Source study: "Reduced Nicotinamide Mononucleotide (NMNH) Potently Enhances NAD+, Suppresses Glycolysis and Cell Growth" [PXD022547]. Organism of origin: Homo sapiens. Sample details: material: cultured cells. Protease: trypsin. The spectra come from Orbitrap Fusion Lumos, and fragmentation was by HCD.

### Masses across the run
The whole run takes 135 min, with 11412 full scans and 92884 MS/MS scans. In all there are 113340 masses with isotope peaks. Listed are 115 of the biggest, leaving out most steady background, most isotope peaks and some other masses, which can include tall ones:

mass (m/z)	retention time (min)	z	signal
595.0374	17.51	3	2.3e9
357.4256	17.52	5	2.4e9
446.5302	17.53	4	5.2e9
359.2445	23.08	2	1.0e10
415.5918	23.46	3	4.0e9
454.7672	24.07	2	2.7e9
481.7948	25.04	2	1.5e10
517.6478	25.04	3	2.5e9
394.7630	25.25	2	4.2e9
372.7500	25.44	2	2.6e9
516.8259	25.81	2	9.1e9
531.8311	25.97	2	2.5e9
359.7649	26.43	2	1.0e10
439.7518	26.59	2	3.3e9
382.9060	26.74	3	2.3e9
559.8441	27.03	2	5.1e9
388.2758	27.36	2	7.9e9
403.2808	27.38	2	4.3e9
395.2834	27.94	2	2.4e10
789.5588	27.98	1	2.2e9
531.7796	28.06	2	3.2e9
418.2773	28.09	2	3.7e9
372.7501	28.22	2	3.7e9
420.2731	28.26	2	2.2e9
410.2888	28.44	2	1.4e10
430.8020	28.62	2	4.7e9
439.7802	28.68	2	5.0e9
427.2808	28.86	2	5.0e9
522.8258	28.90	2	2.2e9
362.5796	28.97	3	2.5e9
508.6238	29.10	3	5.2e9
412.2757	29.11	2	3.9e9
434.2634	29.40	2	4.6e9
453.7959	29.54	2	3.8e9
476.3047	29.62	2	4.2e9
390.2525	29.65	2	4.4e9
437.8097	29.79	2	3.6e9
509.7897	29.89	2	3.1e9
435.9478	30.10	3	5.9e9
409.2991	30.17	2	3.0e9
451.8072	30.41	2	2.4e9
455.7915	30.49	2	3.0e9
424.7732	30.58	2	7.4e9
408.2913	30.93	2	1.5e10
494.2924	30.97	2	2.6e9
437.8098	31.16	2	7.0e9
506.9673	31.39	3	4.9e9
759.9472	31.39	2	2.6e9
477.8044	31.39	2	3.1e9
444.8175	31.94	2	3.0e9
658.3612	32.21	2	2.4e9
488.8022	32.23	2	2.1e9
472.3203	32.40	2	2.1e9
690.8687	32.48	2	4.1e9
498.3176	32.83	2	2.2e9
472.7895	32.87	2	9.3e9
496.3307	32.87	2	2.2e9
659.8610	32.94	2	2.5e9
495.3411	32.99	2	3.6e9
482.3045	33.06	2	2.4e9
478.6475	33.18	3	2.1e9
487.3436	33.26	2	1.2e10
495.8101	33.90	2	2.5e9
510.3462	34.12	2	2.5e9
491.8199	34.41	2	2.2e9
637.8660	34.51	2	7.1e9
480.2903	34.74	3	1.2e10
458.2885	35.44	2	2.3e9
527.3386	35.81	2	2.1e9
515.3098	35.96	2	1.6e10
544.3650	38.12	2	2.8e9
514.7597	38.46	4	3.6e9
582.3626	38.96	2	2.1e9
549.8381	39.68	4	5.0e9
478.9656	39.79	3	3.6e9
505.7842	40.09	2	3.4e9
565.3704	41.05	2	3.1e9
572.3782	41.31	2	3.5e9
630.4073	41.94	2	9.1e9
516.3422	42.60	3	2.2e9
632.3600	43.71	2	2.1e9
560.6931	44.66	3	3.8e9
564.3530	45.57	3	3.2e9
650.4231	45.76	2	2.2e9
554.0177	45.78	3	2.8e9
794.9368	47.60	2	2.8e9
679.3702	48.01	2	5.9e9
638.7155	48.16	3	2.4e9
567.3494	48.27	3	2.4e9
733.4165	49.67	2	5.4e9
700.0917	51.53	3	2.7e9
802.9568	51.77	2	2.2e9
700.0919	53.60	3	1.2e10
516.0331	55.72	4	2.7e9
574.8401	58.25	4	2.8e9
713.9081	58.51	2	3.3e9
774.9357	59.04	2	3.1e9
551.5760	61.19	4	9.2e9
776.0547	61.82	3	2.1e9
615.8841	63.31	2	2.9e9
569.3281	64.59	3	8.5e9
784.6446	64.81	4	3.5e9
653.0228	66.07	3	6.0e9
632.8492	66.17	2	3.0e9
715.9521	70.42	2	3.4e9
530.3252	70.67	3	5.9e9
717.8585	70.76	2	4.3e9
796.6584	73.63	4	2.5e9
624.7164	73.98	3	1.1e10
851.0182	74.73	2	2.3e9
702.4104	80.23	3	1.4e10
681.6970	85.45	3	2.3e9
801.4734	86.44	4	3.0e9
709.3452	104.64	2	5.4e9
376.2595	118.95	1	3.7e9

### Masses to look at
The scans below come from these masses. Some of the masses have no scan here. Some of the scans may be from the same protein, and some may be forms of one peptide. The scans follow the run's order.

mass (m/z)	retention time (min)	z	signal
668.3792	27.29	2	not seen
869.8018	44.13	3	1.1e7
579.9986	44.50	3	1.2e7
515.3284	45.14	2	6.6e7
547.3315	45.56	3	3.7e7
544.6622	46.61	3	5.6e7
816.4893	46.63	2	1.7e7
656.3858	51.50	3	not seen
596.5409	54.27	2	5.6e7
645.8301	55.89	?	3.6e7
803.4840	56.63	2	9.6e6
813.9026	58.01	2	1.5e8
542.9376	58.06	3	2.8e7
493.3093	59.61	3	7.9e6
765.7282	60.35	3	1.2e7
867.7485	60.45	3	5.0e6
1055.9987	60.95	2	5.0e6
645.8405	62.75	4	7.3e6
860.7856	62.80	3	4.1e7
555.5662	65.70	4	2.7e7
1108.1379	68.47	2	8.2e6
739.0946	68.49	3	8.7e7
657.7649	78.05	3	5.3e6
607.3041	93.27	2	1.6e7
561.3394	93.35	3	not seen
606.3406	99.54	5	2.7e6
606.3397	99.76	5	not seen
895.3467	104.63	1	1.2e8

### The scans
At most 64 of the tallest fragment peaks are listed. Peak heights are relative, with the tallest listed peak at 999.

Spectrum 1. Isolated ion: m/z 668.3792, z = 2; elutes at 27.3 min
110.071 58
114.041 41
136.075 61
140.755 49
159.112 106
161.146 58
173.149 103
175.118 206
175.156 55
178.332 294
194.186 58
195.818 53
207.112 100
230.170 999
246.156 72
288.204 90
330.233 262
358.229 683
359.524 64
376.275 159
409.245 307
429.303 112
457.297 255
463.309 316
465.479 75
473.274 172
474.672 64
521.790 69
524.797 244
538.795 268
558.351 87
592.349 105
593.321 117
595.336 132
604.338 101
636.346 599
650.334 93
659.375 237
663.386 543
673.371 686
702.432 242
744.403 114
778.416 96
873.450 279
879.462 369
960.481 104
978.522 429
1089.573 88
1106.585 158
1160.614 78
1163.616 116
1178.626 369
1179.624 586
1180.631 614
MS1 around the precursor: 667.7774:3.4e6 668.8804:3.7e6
Leading candidate: (tmt)-QVTDAESK(tmt)
Confidence in the match: 99%
From: Zinc finger C3H1 domain-containing protein (ZFC3H1, O60293)
Peaks accounted for: 376.275 is y1 +K(tmt); 463.309 is y2 +S; 592.349 is y3 +E; 663.386 is y4 +A; 778.416 is y5 +D; 879.462 is y6 +T; 978.522 is y7 +V; 358.229 is b1 +(tmt)-Q; 457.297 is b2 +V; 673.371 is b4 +TD; 744.403 is b5 +A; 873.450 is b6 +E; 960.481 is b7 +S; 330.233 is a1; 429.303 is a2; 659.375 is p-H2O++; 230.170 is intact tag

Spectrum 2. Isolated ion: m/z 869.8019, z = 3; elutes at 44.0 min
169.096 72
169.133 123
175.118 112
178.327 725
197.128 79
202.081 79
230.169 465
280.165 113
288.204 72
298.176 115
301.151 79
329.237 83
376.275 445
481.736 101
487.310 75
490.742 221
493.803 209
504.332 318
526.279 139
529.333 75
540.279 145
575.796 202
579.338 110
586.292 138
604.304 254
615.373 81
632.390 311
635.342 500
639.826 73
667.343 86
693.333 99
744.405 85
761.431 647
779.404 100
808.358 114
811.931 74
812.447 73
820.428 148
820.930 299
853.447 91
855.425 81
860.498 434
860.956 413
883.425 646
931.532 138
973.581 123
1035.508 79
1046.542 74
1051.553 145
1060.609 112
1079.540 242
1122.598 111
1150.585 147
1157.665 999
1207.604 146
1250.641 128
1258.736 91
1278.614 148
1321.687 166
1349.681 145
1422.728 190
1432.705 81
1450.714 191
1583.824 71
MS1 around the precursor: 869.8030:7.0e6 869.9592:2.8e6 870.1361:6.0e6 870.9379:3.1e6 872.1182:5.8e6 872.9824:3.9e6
Leading candidate: NSVERPAEPVAGAATPSLVEQQK(tmt)
Confidence in the match: 99%
From: Death-inducer obliterator 1 (DIDO1, Q9BTC0)
Peaks accounted for: 376.275 is y1 +K(tmt); 504.332 is y2 +Q; 632.390 is y3 +Q; 761.431 is y4 +E; 860.498 is y5 +V; 973.581 is y6 +L; 1060.609 is y7 +S; 1157.665 is y8 +P; 579.338 is y8++; 1258.736 is y9 +T; 202.081 is b2 +NS; 301.151 is b3 +V; 586.292 is b5 +ER; 883.425 is b8 +PAE; 490.742 is b9++ +P; 1079.540 is b10 +V; 540.279 is b10++; 1150.585 is b11 +A; 575.796 is b11++; 1207.604 is b12 +G; 604.304 is b12++; 639.826 is b13++ +A; 1349.681 is b14 +A; 1450.714 is b15 +T; 487.310 is y2-NH3; 615.373 is y3-NH3; 744.405 is y4-NH3; 481.736 is b9-H2O++; 1432.705 is b15-H2O; 855.425 is a8; 1051.553 is a10; 1321.687 is a14; 1422.728 is a15; 169.096 is internal-PA; 169.133 is internal-PV-CO; 197.128 is internal-PV; 280.165 is internal-PSL-H2O; 298.176 is internal-PSL; 230.169 is intact tag

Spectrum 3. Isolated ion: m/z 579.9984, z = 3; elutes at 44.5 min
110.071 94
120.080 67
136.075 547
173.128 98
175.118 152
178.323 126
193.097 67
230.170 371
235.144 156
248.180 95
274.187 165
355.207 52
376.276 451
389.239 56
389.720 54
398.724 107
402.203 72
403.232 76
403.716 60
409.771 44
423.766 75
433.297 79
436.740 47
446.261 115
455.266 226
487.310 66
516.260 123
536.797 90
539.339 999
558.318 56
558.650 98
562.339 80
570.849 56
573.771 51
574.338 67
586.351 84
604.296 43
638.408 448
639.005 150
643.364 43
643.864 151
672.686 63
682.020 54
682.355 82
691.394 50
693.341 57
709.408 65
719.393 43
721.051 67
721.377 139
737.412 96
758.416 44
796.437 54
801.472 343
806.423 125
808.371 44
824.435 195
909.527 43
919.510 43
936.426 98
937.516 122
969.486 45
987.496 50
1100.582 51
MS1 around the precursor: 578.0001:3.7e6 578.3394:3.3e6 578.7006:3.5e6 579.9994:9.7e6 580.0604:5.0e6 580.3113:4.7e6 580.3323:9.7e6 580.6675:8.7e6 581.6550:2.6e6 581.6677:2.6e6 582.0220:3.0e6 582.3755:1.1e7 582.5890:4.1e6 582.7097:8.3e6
Leading candidate: K(tmt)ESYSIYVYK(tmt)
Confidence in the match: 75%
Other candidates: (tmt)-KESYSIYVYK(tmt) (20%)
These differ only in where the modification sits.
From: Histone H2B type 1-J (H2BC11, P06899) (or a close relative)
Fragments explained for the leading candidate: 376.276 is y1 +K(tmt); 539.339 is y2 +Y; 638.408 is y3 +V; 801.472 is y4 +Y; 487.310 is b2 +K(tmt)E; 574.338 is b3 +S; 824.435 is b5 +YS; 937.516 is b6 +I; 1100.582 is b7 +Y; 682.355 is y9-NH3++; 719.393 is b4-H2O; 806.423 is b5-H2O; 403.716 is b5-H2O++; 919.510 is b6-H2O; 796.437 is a5; 909.527 is a6; 136.075 is Imm-Y; 230.170 is intact tag

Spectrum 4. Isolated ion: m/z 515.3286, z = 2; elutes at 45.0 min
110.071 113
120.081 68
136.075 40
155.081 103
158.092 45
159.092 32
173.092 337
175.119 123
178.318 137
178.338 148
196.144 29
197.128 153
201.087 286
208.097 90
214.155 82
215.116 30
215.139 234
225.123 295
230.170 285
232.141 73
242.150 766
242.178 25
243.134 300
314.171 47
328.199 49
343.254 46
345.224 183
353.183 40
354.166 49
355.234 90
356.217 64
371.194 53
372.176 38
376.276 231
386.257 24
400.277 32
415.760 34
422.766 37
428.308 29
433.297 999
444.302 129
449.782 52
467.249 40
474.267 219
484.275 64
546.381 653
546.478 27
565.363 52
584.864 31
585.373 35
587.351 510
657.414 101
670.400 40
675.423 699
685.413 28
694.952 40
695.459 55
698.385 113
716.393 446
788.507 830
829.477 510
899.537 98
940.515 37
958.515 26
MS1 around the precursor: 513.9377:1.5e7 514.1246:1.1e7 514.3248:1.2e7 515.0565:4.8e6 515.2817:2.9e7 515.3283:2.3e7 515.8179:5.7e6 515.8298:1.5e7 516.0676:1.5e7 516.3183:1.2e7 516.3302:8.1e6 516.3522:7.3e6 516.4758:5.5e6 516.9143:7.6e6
Leading candidate: LQIELGK(tmt)
Confidence in the match: 80%
Other candidates: LQIEIGK(tmt) (15%)
Mass alone cannot separate the I and L versions.
From: Lamin-B1 (LMNB1, P20700) (or a close relative)
Fragments explained for the leading candidate: 376.276 is y1 +K(tmt); 433.297 is y2 +G; 546.381 is y3 +L; 675.423 is y4 +E; 788.507 is y5 +I; 242.150 is b2 +LQ; 355.234 is b3 +I; 484.275 is b4 +E; 657.414 is y4-H2O; 899.537 is y6-NH3; 449.782 is y6-H2O++; 225.123 is b2-NH3; 467.249 is b4-NH3; 214.155 is a2; 215.139 is internal-IE-CO; 243.134 is internal-IE; 353.183 is internal-QIE-H2O; 356.217 is internal-IEL; 371.194 is internal-QIE; 230.170 is intact tag

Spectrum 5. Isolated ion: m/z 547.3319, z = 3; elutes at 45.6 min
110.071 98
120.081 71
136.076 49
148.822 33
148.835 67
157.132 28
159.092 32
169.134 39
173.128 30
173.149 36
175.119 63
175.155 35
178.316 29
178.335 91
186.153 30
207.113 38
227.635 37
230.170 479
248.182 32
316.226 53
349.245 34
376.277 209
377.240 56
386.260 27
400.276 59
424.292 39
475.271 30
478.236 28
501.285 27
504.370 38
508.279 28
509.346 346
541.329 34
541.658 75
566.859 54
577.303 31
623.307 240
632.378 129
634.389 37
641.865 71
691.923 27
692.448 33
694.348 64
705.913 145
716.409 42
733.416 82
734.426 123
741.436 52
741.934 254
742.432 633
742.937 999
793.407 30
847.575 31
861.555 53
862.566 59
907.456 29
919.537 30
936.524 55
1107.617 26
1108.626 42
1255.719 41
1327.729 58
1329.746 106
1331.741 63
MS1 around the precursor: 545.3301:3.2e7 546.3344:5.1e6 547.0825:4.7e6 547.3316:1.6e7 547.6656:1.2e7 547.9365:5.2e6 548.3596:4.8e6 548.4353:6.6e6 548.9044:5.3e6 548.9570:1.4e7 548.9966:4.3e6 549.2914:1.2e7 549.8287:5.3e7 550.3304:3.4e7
Leading candidate: (tmt)-FMDAVNK(tmt)K(tmt)
Confidence in the match: 99%
From: Histone-lysine N-methyltransferase SETDB1 (SETDB1, Q15047)
Peaks accounted for: 376.277 is y1 +K(tmt); 847.575 is y3 +NK(tmt); 424.292 is y3++; 509.346 is y5++ +AV; 566.859 is y6++ +D; 632.378 is y7++ +M; 377.240 is b1 +(tmt)-F; 508.279 is b2 +M; 623.307 is b3 +D; 694.348 is b4 +A; 793.407 is b5 +V; 907.456 is b6 +N; 349.245 is a1; 541.329 is p-H2O+++; 541.658 is p-NH3+++; 120.081 is Imm-F; 230.170 is intact tag

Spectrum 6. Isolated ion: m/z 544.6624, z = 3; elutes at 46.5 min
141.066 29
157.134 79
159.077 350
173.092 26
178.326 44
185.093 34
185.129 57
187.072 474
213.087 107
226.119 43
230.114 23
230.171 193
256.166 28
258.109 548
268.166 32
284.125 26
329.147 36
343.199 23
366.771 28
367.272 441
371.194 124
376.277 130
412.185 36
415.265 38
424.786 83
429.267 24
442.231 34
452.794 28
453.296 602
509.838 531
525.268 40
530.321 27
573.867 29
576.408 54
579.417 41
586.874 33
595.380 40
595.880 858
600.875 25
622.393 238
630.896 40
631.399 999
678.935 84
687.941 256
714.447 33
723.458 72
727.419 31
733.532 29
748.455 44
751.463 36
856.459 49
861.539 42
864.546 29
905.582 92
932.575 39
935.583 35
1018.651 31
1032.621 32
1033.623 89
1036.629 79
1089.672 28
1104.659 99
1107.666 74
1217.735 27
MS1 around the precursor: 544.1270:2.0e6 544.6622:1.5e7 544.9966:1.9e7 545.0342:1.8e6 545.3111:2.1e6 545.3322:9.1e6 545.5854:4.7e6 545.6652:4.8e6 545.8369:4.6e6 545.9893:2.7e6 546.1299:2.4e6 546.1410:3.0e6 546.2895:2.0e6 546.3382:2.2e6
Leading candidate: DAALATALGDK(tmt)K(tmt)
Confidence in the match: 99%
From: Lamin-B1 (LMNB1, P20700)
Peaks accounted for: 376.277 is y1 +K(tmt); 733.532 is y2 +K(tmt); 367.272 is y2++; 424.786 is y3++ +D; 905.582 is y4 +G; 453.296 is y4++; 509.838 is y5++ +L; 595.880 is y7++ +TA; 631.399 is y8++ +A; 687.941 is y9++ +L; 723.458 is y10++ +A; 187.072 is b2 +DA; 258.109 is b3 +A; 371.194 is b4 +L; 442.231 is b5 +A; 586.874 is y7-H2O++; 622.393 is y8-H2O++; 678.935 is y9-H2O++; 714.447 is y10-H2O++; 525.268 is b6-H2O; 159.077 is a2; 230.114 is a3; 343.199 is a4; 157.134 is internal-AL-CO; 173.092 is internal-AT; 185.129 is internal-AL; 256.166 is internal-AAL; 230.171 is intact tag

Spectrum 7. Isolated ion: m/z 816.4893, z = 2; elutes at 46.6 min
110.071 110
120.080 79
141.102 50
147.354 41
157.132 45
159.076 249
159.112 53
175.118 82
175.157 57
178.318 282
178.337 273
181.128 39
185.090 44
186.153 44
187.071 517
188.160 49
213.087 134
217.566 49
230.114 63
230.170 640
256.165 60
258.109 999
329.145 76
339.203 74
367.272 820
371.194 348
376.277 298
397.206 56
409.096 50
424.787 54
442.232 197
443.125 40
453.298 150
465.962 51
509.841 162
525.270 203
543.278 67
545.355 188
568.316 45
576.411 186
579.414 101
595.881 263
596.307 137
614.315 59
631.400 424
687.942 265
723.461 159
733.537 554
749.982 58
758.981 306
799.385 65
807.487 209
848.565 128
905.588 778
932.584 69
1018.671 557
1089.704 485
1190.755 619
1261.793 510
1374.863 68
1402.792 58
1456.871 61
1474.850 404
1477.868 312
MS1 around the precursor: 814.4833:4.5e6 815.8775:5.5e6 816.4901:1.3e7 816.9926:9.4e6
The same neutral mass as scan 6, in a different charge state and at about the same time. Recurring here: that scan's b5, y1, y2, y4, y7++, y8++, y9++ and y10++.
Leading candidate: DAALATALGDK(tmt)K(tmt)
Confidence in the match: 99%
From: Lamin-B1 (LMNB1, P20700)
Peaks accounted for: 376.277 is y1 +K(tmt); 733.537 is y2 +K(tmt); 848.565 is y3 +D; 905.588 is y4 +G; 1018.671 is y5 +L; 1089.704 is y6 +A; 545.355 is y6++; 1190.755 is y7 +T; 595.881 is y7++; 1261.793 is y8 +A; 631.400 is y8++; 1374.863 is y9 +L; 687.942 is y9++; 723.461 is y10++ +A; 758.981 is y11++ +A; 187.071 is b2 +DA; 258.109 is b3 +A; 371.194 is b4 +L; 442.232 is b5 +A; 543.278 is b6 +T; 614.315 is b7 +A; 749.982 is y11-H2O++; 525.270 is b6-H2O; 596.307 is b7-H2O; 159.076 is a2; 230.114 is a3; 807.487 is p-H2O++; 256.165 is internal-AAL; 230.170 is intact tag

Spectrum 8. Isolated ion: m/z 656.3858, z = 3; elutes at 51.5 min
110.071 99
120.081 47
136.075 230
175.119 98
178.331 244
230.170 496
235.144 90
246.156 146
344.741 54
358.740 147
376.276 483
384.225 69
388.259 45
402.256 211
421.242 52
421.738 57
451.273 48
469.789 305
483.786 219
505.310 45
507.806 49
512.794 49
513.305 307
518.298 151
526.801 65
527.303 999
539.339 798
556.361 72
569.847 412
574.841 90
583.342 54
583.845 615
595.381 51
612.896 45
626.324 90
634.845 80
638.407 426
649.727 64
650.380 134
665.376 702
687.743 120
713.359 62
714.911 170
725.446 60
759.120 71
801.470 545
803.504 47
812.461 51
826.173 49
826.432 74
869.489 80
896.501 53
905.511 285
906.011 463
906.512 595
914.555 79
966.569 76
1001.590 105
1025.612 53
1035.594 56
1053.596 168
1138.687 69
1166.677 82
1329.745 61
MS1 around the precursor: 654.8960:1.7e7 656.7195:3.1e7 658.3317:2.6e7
Leading candidate: (tmt)-K(tmt)ESYSIYVYK(tmt)
Confidence in the match: 99%
From: Histone H2B type 1-J (H2BC11, P06899) (or a close relative)
Peaks accounted for: 376.276 is y1 +K(tmt); 539.339 is y2 +Y; 638.407 is y3 +V; 801.470 is y4 +Y; 914.555 is y5 +I; 1001.590 is y6 +S; 358.740 is b2++ +(tmt)-K(tmt)E; 803.504 is b3 +S; 402.256 is b3++; 966.569 is b4 +Y; 483.786 is b4++; 1053.596 is b5 +S; 527.303 is b5++; 1166.677 is b6 +I; 583.845 is b6++; 1329.745 is b7 +Y; 665.376 is b7++; 714.911 is b8++ +V; 1035.594 is b5-H2O; 518.298 is b5-H2O++; 574.841 is b6-H2O++; 1138.687 is a6; 650.380 is p-H2O+++; 136.075 is Imm-Y; 230.170 is intact tag

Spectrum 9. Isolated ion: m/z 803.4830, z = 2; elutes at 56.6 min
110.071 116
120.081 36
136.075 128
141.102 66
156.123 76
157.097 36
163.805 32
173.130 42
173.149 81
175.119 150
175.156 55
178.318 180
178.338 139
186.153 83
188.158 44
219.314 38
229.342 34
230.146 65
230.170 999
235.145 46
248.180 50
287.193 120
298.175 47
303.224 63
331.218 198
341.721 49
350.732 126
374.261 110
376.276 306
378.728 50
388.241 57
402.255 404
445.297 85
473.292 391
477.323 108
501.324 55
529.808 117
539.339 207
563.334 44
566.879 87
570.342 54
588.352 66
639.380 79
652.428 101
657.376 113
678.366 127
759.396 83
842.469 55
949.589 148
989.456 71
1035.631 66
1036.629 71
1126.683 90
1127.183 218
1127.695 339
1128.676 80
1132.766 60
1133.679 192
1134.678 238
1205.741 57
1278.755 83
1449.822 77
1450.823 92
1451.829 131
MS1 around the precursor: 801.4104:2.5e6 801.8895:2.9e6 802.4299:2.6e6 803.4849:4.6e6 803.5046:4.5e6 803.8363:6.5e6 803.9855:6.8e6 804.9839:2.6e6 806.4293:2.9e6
Leading candidate: (tmt)-TAAPSPSLLYK(tmt)
Confidence in the match: 99%
From: Death-inducer obliterator 1 (DIDO1, Q9BTC0)
Peaks accounted for: 376.276 is y1 +K(tmt); 539.339 is y2 +Y; 652.428 is y3 +L; 949.589 is y6 +PSL; 1036.629 is y7 +S; 1133.679 is y8 +P; 331.218 is b1 +(tmt)-T; 402.255 is b2 +A; 473.292 is b3 +A; 570.342 is b4 +P; 657.376 is b5 +S; 303.224 is a1; 374.261 is a2; 445.297 is a3; 298.175 is internal-PSL; 136.075 is Imm-Y; 230.170 is intact tag; 1134.678 is y8 isotope

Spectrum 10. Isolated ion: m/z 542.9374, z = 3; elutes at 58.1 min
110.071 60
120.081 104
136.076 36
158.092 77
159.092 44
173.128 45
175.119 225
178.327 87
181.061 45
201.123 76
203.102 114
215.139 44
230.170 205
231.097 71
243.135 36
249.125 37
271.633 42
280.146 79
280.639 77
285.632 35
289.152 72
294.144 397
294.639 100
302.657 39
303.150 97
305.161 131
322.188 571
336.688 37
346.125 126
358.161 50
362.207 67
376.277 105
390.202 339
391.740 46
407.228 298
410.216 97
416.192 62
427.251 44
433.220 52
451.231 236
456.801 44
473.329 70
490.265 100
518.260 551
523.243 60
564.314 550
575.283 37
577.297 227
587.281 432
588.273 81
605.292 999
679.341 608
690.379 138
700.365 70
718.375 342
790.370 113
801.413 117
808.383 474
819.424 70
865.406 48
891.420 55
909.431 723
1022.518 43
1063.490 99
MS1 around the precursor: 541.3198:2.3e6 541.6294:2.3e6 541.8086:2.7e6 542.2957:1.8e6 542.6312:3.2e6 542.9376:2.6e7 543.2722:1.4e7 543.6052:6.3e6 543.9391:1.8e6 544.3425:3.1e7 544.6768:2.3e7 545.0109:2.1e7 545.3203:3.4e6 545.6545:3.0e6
Leading candidate: (tmt)-C(cam)QSLTEDLEFR
Confidence in the match: 99%
From: Lamin-B1 (LMNB1, P20700)
Peaks accounted for: 175.119 is y1 +R; 322.188 is y2 +F; 451.231 is y3 +E; 564.314 is y4 +L; 679.341 is y5 +D; 808.383 is y6 +E; 909.431 is y7 +T; 1022.518 is y8 +L; 390.202 is b1 +(tmt)-C(cam); 518.260 is b2 +Q; 605.292 is b3 +S; 718.375 is b4 +L; 819.424 is b5 +T; 1063.490 is b7 +ED; 158.092 is y1-NH3; 305.161 is y2-NH3; 433.220 is y3-H2O; 790.370 is y6-H2O; 891.420 is y7-H2O; 587.281 is b3-H2O; 700.365 is b4-H2O; 801.413 is b5-H2O; 362.207 is a1; 490.265 is a2; 577.297 is a3; 690.379 is a4; 173.128 is internal-SL-CO; 201.123 is internal-SL; 203.102 is internal-TE-CO; 215.139 is internal-LT; 231.097 is internal-TE; 243.135 is internal-LE; 346.125 is internal-TED; 358.161 is internal-EDL; 120.081 is Imm-F; 230.170 is intact tag

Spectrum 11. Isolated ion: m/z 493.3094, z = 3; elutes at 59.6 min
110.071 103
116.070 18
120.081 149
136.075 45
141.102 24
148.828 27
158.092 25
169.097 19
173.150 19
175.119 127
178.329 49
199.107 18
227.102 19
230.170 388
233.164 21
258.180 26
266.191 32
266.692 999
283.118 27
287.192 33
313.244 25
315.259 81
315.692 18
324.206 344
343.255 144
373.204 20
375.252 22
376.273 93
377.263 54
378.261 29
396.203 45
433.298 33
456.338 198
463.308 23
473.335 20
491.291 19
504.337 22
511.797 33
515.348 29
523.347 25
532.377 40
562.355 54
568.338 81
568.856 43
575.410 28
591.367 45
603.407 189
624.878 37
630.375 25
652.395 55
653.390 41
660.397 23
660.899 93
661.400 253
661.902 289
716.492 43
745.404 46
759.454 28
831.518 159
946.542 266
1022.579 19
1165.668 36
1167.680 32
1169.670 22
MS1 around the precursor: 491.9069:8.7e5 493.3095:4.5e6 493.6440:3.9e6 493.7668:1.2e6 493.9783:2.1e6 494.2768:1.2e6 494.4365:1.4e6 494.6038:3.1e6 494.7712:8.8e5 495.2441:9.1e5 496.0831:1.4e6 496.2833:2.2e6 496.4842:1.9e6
Leading candidate: (tmt)-ILFLDDK(tmt)R
Confidence in the match: 99%
From: Histone-lysine N-methyltransferase SETDB1 (SETDB1, Q15047)
Peaks accounted for: 175.119 is y1 +R; 532.377 is y2 +K(tmt); 266.692 is y2++; 324.206 is y3++ +D; 1022.579 is y6 +FLD; 511.797 is y6++; 568.338 is y7++ +L; 343.255 is b1 +(tmt)-I; 456.338 is b2 +L; 603.407 is b3 +F; 716.492 is b4 +L; 831.518 is b5 +D; 946.542 is b6 +D; 158.092 is y1-NH3; 515.348 is y2-NH3; 258.180 is y2-NH3++; 630.375 is y3-NH3; 315.692 is y3-NH3++; 745.404 is y4-NH3; 373.204 is y4-NH3++; 315.259 is a1; 575.410 is a3; 120.081 is Imm-F; 230.170 is intact tag

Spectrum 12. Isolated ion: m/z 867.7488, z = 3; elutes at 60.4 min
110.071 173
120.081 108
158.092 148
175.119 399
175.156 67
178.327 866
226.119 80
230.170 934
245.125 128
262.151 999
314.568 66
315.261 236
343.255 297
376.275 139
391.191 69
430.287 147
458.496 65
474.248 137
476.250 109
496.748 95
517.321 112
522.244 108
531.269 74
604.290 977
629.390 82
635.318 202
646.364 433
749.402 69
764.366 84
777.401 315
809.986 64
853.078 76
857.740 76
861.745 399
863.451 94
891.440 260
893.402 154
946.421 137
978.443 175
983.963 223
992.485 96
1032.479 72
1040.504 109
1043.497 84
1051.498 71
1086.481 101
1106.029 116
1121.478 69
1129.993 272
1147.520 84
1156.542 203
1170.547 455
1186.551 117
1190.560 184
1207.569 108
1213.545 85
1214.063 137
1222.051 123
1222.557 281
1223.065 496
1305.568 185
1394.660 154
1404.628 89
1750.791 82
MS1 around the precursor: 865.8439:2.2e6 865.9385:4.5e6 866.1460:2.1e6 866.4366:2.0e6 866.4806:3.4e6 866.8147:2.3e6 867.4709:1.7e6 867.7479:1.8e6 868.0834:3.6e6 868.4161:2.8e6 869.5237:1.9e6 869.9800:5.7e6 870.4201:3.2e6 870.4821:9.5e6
Leading candidate: (tmt)-LSSEMNTSTVN(deam)SAREELMESR
Confidence in the match: 99%
From: Lamin-B1 (LMNB1, P20700)
Peaks accounted for: 175.119 is y1 +R; 262.151 is y2 +S; 391.191 is y3 +E; 635.318 is y5 +LM; 764.366 is y6 +E; 893.402 is y7 +E; 1207.569 is y10 +SAR; 604.290 is y10++; 978.443 is y17++; 1086.481 is y19++ +SE; 1129.993 is y20++ +S; 343.255 is b1 +(tmt)-L; 430.287 is b2 +S; 517.321 is b3 +S; 646.364 is b4 +E; 777.401 is b5 +M; 891.440 is b6 +N; 992.485 is b7 +T; 1394.660 is b11; 983.963 is b16++; 1040.504 is b17++ +L; 1106.029 is b18++ +M; 1170.547 is b19++ +E; 1214.063 is b20++ +S; 158.092 is y1-NH3; 245.125 is y2-NH3; 1032.479 is y8-NH3; 1190.560 is y10-NH3; 1305.568 is y11-NH3; 1404.628 is y12-NH3; 1121.478 is y20-NH3++; 315.261 is a1; 749.402 is a5; 863.451 is a6; 861.745 is p-H2O+++; 230.170 is intact tag

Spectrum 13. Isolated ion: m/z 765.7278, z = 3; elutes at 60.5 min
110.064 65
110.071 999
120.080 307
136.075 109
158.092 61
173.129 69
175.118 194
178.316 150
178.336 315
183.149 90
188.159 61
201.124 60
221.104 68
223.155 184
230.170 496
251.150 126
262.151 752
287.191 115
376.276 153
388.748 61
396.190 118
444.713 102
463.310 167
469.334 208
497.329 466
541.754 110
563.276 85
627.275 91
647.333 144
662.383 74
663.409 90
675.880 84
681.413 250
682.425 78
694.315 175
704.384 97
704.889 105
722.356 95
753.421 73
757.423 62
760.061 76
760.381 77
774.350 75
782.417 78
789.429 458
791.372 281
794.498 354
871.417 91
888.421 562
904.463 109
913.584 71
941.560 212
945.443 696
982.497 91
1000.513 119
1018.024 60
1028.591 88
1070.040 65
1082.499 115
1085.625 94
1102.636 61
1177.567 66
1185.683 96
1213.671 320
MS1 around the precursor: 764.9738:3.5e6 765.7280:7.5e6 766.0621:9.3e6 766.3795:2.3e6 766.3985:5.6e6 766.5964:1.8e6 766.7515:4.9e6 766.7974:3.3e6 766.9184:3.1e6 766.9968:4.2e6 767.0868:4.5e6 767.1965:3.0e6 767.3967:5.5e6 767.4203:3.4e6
Leading candidate: (tmt)-GPIPSLFSGQHGPPPYGDSR
Confidence in the match: 99%
From: Death-inducer obliterator 1 (DIDO1, Q9BTC0)
Peaks accounted for: 175.118 is y1 +R; 262.151 is y2 +S; 694.315 is y6; 791.372 is y7 +P; 396.190 is y7++; 888.421 is y8 +P; 444.713 is y8++; 945.443 is y9 +G; 1082.499 is y10 +H; 541.754 is y10++; 287.191 is b1 +(tmt)-G; 497.329 is b3 +PI; 681.413 is b5 +PS; 794.498 is b6 +L; 941.560 is b7 +F; 1028.591 is b8 +S; 1085.625 is b9 +G; 1213.671 is b10 +Q; 675.880 is b11++ +H; 704.384 is b12++ +G; 158.092 is y1-NH3; 774.350 is y7-NH3; 663.409 is b5-H2O; 469.334 is a3; 1185.683 is a10; 760.061 is p-NH3+++; 173.129 is internal-SL-CO; 201.124 is internal-SL; 627.275 is internal-PPPYGD; 110.071 is Imm-H; 120.080 is Imm-F; 136.075 is Imm-Y; 230.170 is intact tag; 704.889 is b12++ isotope

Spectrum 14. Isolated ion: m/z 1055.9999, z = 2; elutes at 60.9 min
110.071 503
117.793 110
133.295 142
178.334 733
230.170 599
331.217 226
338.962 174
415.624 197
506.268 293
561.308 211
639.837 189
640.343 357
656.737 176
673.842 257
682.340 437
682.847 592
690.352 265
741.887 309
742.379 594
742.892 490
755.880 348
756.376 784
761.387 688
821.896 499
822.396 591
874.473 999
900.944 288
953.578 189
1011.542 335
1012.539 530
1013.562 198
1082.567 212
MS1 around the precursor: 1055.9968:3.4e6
Leading candidate: (tmt)-TTEEALHASHGFMWYT selected as M+1
Confidence in the match: 99%
From: NADH dehydrogenase [ubiquinone] 1 alpha subcomplex subunit 13 (NDUFA13, Q9P0J0)
Peaks accounted for: 331.217 is b1 +(tmt)-T; 561.308 is b3 +TE; 690.352 is b4 +E; 761.387 is b5 +A; 874.473 is b6 +L; 1082.567 is b8 +HA; 682.340 is b11++ +SHG; 755.880 is b12++ +F; 110.071 is Imm-H; 230.170 is intact tag; 682.847 is b11++ isotope; 756.376 is b12++ isotope

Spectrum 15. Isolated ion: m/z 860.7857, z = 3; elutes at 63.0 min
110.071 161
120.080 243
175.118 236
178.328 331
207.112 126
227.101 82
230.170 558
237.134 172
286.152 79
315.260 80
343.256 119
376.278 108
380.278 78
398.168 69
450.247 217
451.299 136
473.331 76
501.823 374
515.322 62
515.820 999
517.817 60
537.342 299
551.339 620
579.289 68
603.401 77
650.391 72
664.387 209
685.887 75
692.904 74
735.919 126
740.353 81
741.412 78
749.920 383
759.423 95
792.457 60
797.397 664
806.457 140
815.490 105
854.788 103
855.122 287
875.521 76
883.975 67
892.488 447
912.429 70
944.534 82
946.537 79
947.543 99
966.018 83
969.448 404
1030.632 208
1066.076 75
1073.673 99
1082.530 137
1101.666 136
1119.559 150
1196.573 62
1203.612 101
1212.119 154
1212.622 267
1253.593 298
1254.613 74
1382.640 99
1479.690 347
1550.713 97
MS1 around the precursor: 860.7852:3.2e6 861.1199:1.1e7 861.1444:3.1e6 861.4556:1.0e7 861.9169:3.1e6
Leading candidate: (tmt)-LSK(tmt)NEAPEGNLGDFAEFQR
Confidence in the match: 99%
From: General transcription factor 3C polypeptide 4 (GTF3C4, Q9UKN8)
Peaks accounted for: 175.118 is y1 +R; 450.247 is y3 +FQ; 579.289 is y4 +E; 797.397 is y6 +FA; 912.429 is y7 +D; 969.448 is y8 +G; 1082.530 is y9 +L; 1196.573 is y10 +N; 1253.593 is y11 +G; 1382.640 is y12 +E; 1479.690 is y13 +P; 740.353 is y13++; 1550.713 is y14 +A; 1119.559 is y18++; 343.256 is b1 +(tmt)-L; 451.299 is b4++ +SK(tmt)N; 1030.632 is b5 +E; 515.820 is b5++; 1101.666 is b6 +A; 551.339 is b6++; 664.387 is b8++ +PE; 692.904 is b9++ +G; 749.920 is b10++ +N; 806.457 is b11++ +L; 892.488 is b13++ +GD; 966.018 is b14++ +F; 1203.612 is b18++; 286.152 is y2-NH3; 741.412 is b10-NH3++; 883.975 is b13-NH3++; 315.260 is a1; 1073.673 is a6; 854.788 is p-H2O+++; 855.122 is p-NH3+++; 227.101 is internal-PE; 398.168 is internal-PEGN; 120.080 is Imm-F; 230.170 is intact tag

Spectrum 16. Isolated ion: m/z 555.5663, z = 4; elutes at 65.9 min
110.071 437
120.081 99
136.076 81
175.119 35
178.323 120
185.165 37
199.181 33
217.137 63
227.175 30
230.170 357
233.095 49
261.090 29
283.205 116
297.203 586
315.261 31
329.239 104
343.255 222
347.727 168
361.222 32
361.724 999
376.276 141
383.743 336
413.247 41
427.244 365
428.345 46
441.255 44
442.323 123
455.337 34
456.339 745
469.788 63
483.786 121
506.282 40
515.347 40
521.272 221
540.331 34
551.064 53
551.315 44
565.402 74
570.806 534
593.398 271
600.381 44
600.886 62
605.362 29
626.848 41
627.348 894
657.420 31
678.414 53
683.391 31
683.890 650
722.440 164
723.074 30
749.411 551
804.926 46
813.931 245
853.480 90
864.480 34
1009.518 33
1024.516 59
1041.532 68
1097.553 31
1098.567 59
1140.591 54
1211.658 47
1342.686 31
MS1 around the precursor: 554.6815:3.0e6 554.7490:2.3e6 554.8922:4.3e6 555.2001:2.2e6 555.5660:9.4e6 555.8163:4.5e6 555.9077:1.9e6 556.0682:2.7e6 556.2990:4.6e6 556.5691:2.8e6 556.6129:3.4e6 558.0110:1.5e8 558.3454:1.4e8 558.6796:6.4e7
Leading candidate: (tmt)-LLHEMILVC(cam)DAYRK(tmt)
Confidence in the match: 99%
From: Coatomer subunit beta (COPB1, P53618)
Peaks accounted for: 376.276 is y1 +K(tmt); 383.743 is y4++ +AYR; 441.255 is y5++ +D; 1041.532 is y6 +C(cam); 521.272 is y6++; 570.806 is y7++ +V; 627.348 is y8++ +L; 683.890 is y9++ +I; 749.411 is y10++ +M; 813.931 is y11++ +E; 343.255 is b1 +(tmt)-L; 456.339 is b2 +L; 593.398 is b3 +H; 297.203 is b3++; 722.440 is b4 +E; 361.724 is b4++; 853.480 is b5 +M; 427.244 is b5++; 483.786 is b6++ +I; 540.331 is b7++ +L; 515.347 is y2-NH3; 678.414 is y3-NH3; 864.480 is y5-NH3; 1024.516 is y6-NH3; 804.926 is y11-H2O++; 315.261 is a1; 428.345 is a2; 565.402 is a3; 551.064 is p-H2O++++; 551.315 is p-NH3++++; 199.181 is internal-IL-CO; 227.175 is internal-IL; 233.095 is internal-EM-CO; 261.090 is internal-EM; 110.071 is Imm-H; 136.076 is Imm-Y; 230.170 is intact tag

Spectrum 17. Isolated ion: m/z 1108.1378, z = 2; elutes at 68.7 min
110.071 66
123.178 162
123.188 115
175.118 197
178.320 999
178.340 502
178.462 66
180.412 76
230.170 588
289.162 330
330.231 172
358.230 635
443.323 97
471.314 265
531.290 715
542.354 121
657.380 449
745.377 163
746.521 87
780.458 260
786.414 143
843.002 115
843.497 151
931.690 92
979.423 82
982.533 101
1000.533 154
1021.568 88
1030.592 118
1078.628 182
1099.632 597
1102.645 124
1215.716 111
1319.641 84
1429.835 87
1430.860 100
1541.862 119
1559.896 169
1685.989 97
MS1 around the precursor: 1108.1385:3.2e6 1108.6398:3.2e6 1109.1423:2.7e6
Leading candidate: (tmt)-QLADETLLK(tmt)VDLENR
Confidence in the match: 99%
From: Lamin-B1 (LMNB1, P20700)
Peaks accounted for: 175.118 is y1 +R; 289.162 is y2 +N; 531.290 is y4 +LE; 745.377 is y6 +VD; 1102.645 is y7 +K(tmt); 1215.716 is y8 +L; 1429.835 is y10 +TL; 358.230 is b1 +(tmt)-Q; 471.314 is b2 +L; 542.354 is b3 +A; 657.380 is b4 +D; 786.414 is b5 +E; 1000.533 is b7 +TL; 843.002 is b11++; 1541.862 is y11-NH3; 982.533 is b7-H2O; 330.231 is a1; 443.323 is a2; 1099.632 is p-NH3++; 230.170 is intact tag; 843.497 is b11++ isotope

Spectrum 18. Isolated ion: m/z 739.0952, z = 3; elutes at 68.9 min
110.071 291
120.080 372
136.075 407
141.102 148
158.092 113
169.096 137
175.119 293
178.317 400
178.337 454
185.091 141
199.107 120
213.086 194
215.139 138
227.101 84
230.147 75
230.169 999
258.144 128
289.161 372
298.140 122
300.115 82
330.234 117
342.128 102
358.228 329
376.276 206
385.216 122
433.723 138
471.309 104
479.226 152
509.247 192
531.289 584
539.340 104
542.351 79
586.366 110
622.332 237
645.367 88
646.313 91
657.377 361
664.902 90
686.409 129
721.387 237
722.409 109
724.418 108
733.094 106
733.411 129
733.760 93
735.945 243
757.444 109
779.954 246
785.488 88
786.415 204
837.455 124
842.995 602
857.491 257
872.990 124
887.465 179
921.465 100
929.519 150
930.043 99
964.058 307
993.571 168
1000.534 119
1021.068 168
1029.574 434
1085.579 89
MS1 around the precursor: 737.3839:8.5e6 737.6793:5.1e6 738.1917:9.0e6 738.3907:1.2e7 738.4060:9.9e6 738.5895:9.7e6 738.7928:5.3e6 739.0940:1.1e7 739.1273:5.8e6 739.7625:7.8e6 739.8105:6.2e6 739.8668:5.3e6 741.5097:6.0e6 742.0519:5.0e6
The same neutral mass as scan 17, in a different charge state and at about the same time. The peaks in common include that scan's b3, b4, b5, b7, b11++, y1, y2 and y4.
Leading candidate: (tmt)-QLADETLLK(tmt)VDLENR
Confidence in the match: 99%
From: Lamin-B1 (LMNB1, P20700)
Peaks accounted for: 175.119 is y1 +R; 289.161 is y2 +N; 531.289 is y4 +LE; 646.313 is y5 +D; 664.902 is y9++; 779.954 is y11++ +ET; 837.455 is y12++ +D; 872.990 is y13++ +A; 929.519 is y14++ +L; 358.228 is b1 +(tmt)-Q; 471.309 is b2 +L; 542.351 is b3 +A; 657.377 is b4 +D; 786.415 is b5 +E; 887.465 is b6 +T; 1000.534 is b7 +L; 735.945 is b9++ +LK(tmt); 785.488 is b10++ +V; 842.995 is b11++ +D; 964.058 is b13++ +LE; 1021.068 is b14++ +N; 158.092 is y1-NH3; 330.234 is a1; 733.094 is p-H2O+++; 733.411 is p-NH3+++; 215.139 is internal-TL; 230.169 is intact tag

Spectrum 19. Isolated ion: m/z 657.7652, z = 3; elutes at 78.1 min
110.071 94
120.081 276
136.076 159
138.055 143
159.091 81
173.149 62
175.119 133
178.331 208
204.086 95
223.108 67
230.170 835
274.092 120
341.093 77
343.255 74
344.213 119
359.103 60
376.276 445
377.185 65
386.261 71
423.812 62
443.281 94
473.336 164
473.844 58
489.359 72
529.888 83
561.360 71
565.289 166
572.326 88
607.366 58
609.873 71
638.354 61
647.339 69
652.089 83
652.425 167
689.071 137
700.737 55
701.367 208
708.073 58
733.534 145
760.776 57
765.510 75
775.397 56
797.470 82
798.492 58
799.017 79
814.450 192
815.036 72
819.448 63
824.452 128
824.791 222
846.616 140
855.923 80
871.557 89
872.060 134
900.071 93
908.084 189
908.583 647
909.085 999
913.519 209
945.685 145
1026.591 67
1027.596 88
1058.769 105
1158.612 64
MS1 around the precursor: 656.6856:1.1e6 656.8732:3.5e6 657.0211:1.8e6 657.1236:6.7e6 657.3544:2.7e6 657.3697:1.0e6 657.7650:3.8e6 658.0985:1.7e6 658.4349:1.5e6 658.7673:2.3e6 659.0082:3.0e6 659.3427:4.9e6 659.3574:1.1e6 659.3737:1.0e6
Leading candidate: (tmt)-NVEELVIVLK(tmt)K(tmt)
Confidence in the match: 99%
From: Coatomer subunit beta (COPB1, P53618)
Peaks accounted for: 376.276 is y1 +K(tmt); 733.534 is y2 +K(tmt); 846.616 is y3 +L; 423.812 is y3++; 945.685 is y4 +V; 1058.769 is y5 +I; 529.888 is y5++; 344.213 is b1 +(tmt)-N; 443.281 is b2 +V; 572.326 is b3 +E; 701.367 is b4 +E; 814.450 is b5 +L; 913.519 is b6 +V; 652.089 is p-NH3+++; 230.170 is intact tag; 652.425 is p-NH3+++ isotope

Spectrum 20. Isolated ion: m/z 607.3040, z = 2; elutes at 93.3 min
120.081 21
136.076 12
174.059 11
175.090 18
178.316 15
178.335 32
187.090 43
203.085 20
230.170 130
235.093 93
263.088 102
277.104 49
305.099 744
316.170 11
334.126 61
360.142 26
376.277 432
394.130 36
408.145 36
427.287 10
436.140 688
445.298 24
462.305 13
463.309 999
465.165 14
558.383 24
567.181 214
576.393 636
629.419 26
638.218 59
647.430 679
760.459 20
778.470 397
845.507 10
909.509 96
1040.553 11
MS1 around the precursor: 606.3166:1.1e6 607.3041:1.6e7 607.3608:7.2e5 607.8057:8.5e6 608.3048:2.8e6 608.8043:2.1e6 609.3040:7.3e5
Leading candidate: (ac)-MMMMALSK(tmt)
Confidence in the match: 99%
From: SWI/SNF-related matrix-associated actin-dependent regulator of chromatin subfamily B member 1 (SMARCB1, Q12824)
Peaks accounted for: 376.277 is y1 +K(tmt); 463.309 is y2 +S; 576.393 is y3 +L; 647.430 is y4 +A; 778.470 is y5 +M; 909.509 is y6 +M; 1040.553 is y7 +M; 174.059 is b1 +(ac)-M; 305.099 is b2 +M; 436.140 is b3 +M; 567.181 is b4 +M; 638.218 is b5 +A; 445.298 is y2-H2O; 558.383 is y3-H2O; 629.419 is y4-H2O; 760.459 is y5-H2O; 277.104 is a2; 408.145 is a3; 175.090 is internal-MA-CO; 203.085 is internal-MA; 235.093 is internal-MM-CO; 263.088 is internal-MM; 316.170 is internal-MAL; 334.126 is internal-MMA; 394.130 is internal-MMM; 465.165 is internal-MMMA; 230.170 is intact tag

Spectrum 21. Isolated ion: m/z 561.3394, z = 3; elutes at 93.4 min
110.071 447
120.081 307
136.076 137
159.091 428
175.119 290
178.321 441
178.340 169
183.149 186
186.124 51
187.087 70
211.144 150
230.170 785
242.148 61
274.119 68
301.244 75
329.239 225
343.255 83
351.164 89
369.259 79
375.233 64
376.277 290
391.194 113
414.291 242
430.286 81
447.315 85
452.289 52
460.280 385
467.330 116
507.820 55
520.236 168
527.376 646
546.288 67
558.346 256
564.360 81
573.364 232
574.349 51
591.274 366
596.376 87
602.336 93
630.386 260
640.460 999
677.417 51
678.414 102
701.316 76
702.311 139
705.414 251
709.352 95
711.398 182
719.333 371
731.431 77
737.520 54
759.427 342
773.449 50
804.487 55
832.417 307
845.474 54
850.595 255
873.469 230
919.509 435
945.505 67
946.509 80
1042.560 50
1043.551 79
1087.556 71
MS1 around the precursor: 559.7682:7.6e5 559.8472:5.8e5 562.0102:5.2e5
Leading candidate: (tmt)-IALLPLLQAETDR
Confidence in the match: 99%
From: NADH dehydrogenase [ubiquinone] 1 alpha subcomplex subunit 13 (NDUFA13, Q9P0J0)
Peaks accounted for: 175.119 is y1 +R; 391.194 is y3 +TD; 520.236 is y4 +E; 591.274 is y5 +A; 719.333 is y6 +Q; 832.417 is y7 +L; 945.505 is y8 +L; 1042.560 is y9 +P; 343.255 is b1 +(tmt)-I; 414.291 is b2 +A; 527.376 is b3 +L; 640.460 is b4 +L; 737.520 is b5 +P; 850.595 is b6 +L; 701.316 is y6-H2O; 702.311 is y6-NH3; 351.164 is y6-H2O++; 452.289 is internal-PLLQ; 230.170 is intact tag; 946.509 is y8 isotope

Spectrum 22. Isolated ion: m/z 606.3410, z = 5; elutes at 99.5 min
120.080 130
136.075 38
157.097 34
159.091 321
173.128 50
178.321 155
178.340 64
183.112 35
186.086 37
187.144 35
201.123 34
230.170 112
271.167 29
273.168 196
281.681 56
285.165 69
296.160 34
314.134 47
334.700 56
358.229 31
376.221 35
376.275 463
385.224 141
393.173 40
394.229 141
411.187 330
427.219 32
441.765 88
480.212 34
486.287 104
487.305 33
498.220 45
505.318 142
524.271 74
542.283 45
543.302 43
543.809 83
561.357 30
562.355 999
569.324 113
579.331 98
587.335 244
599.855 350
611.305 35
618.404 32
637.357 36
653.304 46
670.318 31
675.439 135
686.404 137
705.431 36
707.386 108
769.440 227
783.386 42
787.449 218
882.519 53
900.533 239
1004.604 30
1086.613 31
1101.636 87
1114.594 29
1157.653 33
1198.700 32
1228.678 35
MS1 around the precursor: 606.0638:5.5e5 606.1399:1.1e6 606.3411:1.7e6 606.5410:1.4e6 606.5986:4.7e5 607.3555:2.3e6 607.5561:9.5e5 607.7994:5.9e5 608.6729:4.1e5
Leading candidate: (tmt)-AGQTVTIWAANAGVTASPPTDLIWK(tmt) selected as M+1
Confidence in the match: 99%
From: Lamin-B1 (LMNB1, P20700)
Peaks accounted for: 376.275 is y1 +K(tmt); 562.355 is y2 +W; 281.681 is y2++; 675.439 is y3 +I; 1004.604 is y6 +TDL; 1198.700 is y8 +PP; 599.855 is y8++; 358.229 is b2 +(tmt)-AG; 486.287 is b3 +Q; 587.335 is b4 +T; 686.404 is b5 +V; 787.449 is b6 +T; 900.533 is b7 +I; 1086.613 is b8 +W; 1157.653 is b9 +A; 1228.678 is b10 +A; 273.168 is y2-NH3++; 569.324 is b4-H2O; 769.440 is b6-H2O; 882.519 is b7-H2O; 157.097 is internal-GV; 173.128 is internal-TV-CO; 183.112 is internal-TV-H2O; 186.086 is internal-GQ; 201.123 is internal-TV; 296.160 is internal-PPT; 314.134 is internal-PTD; 411.187 is internal-PPTD; 427.219 is internal-PTDL; 524.271 is internal-PPTDL; 637.357 is internal-PPTDLI; 159.091 is Imm-W; 230.170 is intact tag

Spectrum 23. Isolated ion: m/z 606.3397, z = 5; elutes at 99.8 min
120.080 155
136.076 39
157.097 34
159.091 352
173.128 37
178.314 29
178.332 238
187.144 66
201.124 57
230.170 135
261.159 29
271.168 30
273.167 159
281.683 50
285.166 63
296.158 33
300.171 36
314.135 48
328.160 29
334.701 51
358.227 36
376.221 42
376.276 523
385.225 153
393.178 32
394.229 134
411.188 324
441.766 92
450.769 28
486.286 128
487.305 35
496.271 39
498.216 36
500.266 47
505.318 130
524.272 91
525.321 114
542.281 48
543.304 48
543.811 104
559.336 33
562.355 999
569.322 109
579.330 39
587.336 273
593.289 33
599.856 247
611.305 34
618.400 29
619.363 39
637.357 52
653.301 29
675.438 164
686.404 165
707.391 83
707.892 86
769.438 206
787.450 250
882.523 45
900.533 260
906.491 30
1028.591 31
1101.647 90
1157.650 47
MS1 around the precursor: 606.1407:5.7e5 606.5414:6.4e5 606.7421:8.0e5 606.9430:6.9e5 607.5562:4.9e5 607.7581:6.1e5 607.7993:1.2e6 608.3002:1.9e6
Leading candidate: (tmt)-AGQTVTIWAANAGVTASPPTDLIWK(tmt) selected as M+1
Confidence in the match: 99%
From: Lamin-B1 (LMNB1, P20700)
Peaks accounted for: 376.276 is y1 +K(tmt); 562.355 is y2 +W; 281.683 is y2++; 675.438 is y3 +I; 1101.647 is y7; 599.856 is y8++ +P; 358.227 is b2 +(tmt)-AG; 486.286 is b3 +Q; 587.336 is b4 +T; 686.404 is b5 +V; 787.450 is b6 +T; 900.533 is b7 +I; 1157.650 is b9 +WA; 273.167 is y2-NH3++; 569.322 is b4-H2O; 769.438 is b6-H2O; 882.523 is b7-H2O; 559.336 is a4; 157.097 is internal-GV; 173.128 is internal-TV-CO; 201.124 is internal-TV; 296.158 is internal-PPT; 300.171 is internal-IW; 314.135 is internal-PTD; 328.160 is internal-AANA; 411.188 is internal-PPTD; 524.272 is internal-PPTDL; 637.357 is internal-PPTDLI; 159.091 is Imm-W; 230.170 is intact tag

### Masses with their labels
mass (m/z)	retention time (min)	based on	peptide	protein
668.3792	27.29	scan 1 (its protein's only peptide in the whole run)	(tmt)-QVTDAESK(tmt)	ZFC3H1 (rests on one peptide)
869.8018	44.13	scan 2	NSVERPAEPVAGAATPSLVEQQK(tmt)	DIDO1
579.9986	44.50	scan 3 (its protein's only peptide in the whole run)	K(tmt)ESYSIYVYK(tmt) (site uncertain)	H2BC11 (or a close relative) (rests on one peptide)
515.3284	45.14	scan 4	LQIELGK(tmt) (I or L uncertain)	LMNB1 (or a close relative)
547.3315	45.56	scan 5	(tmt)-FMDAVNK(tmt)K(tmt)	SETDB1
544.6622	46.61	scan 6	DAALATALGDK(tmt)K(tmt)	LMNB1
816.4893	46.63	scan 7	DAALATALGDK(tmt)K(tmt)	LMNB1
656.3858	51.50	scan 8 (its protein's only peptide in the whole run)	(tmt)-K(tmt)ESYSIYVYK(tmt)	H2BC11 (or a close relative) (rests on one peptide)
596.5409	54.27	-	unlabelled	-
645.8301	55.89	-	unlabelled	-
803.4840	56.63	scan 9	(tmt)-TAAPSPSLLYK(tmt)	DIDO1
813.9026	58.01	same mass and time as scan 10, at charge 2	(tmt)-C(cam)QSLTEDLEFR	LMNB1
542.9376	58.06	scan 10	(tmt)-C(cam)QSLTEDLEFR	LMNB1
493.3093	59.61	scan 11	(tmt)-ILFLDDK(tmt)R	SETDB1
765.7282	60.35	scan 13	(tmt)-GPIPSLFSGQHGPPPYGDSR	DIDO1
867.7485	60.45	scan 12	(tmt)-LSSEMNTSTVN(deam)SAREELMESR	LMNB1
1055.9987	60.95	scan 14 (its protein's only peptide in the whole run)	(tmt)-TTEEALHASHGFMWYT selected as M+1	NDUFA13 (rests on one peptide)
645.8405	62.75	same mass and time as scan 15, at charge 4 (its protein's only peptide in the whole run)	(tmt)-LSK(tmt)NEAPEGNLGDFAEFQR	GTF3C4 (rests on one peptide)
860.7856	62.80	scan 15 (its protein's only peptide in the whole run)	(tmt)-LSK(tmt)NEAPEGNLGDFAEFQR	GTF3C4 (rests on one peptide)
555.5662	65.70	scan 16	(tmt)-LLHEMILVC(cam)DAYRK(tmt)	COPB1
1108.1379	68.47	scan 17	(tmt)-QLADETLLK(tmt)VDLENR	LMNB1
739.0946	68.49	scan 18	(tmt)-QLADETLLK(tmt)VDLENR	LMNB1
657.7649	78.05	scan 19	(tmt)-NVEELVIVLK(tmt)K(tmt)	COPB1
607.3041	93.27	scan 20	(ac)-MMMMALSK(tmt)	SMARCB1
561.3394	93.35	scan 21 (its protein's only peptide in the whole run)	(tmt)-IALLPLLQAETDR	NDUFA13 (rests on one peptide)
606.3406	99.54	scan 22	(tmt)-AGQTVTIWAANAGVTASPPTDLIWK(tmt) selected as M+1	LMNB1
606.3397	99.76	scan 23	(tmt)-AGQTVTIWAANAGVTASPPTDLIWK(tmt) selected as M+1	LMNB1
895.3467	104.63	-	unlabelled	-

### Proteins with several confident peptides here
- Scans 2, 9 and 13: 3 peptides of Death-inducer obliterator 1 (DIDO1, Q9BTC0). These scans cover residues 519-529, 1455-1477 and 1805-1824 of its 2240 residues.
- Scans 4, 6, 7, 10, 12, 17, 18, 22 and 23: 6 peptides of Lamin-B1 (LMNB1, P20700). These scans cover residues 103-109, 146-157, 183-208, 277-297 and 492-516 of its 586 residues. 1 of the peptides could also come from a close relative.
- Scans 5 and 11: 2 peptides of Histone-lysine N-methyltransferase SETDB1 (SETDB1, Q15047). These scans cover residues 167-174 and 377-384 of its 1291 residues.
- Scans 14 and 21: 2 peptides of NADH dehydrogenase [ubiquinone] 1 alpha subcomplex subunit 13 (NDUFA13, Q9P0J0). These scans cover residues 69-81 and 129-144 of its 144 residues.
- Scans 16 and 19: 2 peptides of Coatomer subunit beta (COPB1, P53618). These scans cover residues 94-107 and 352-362 of its 953 residues.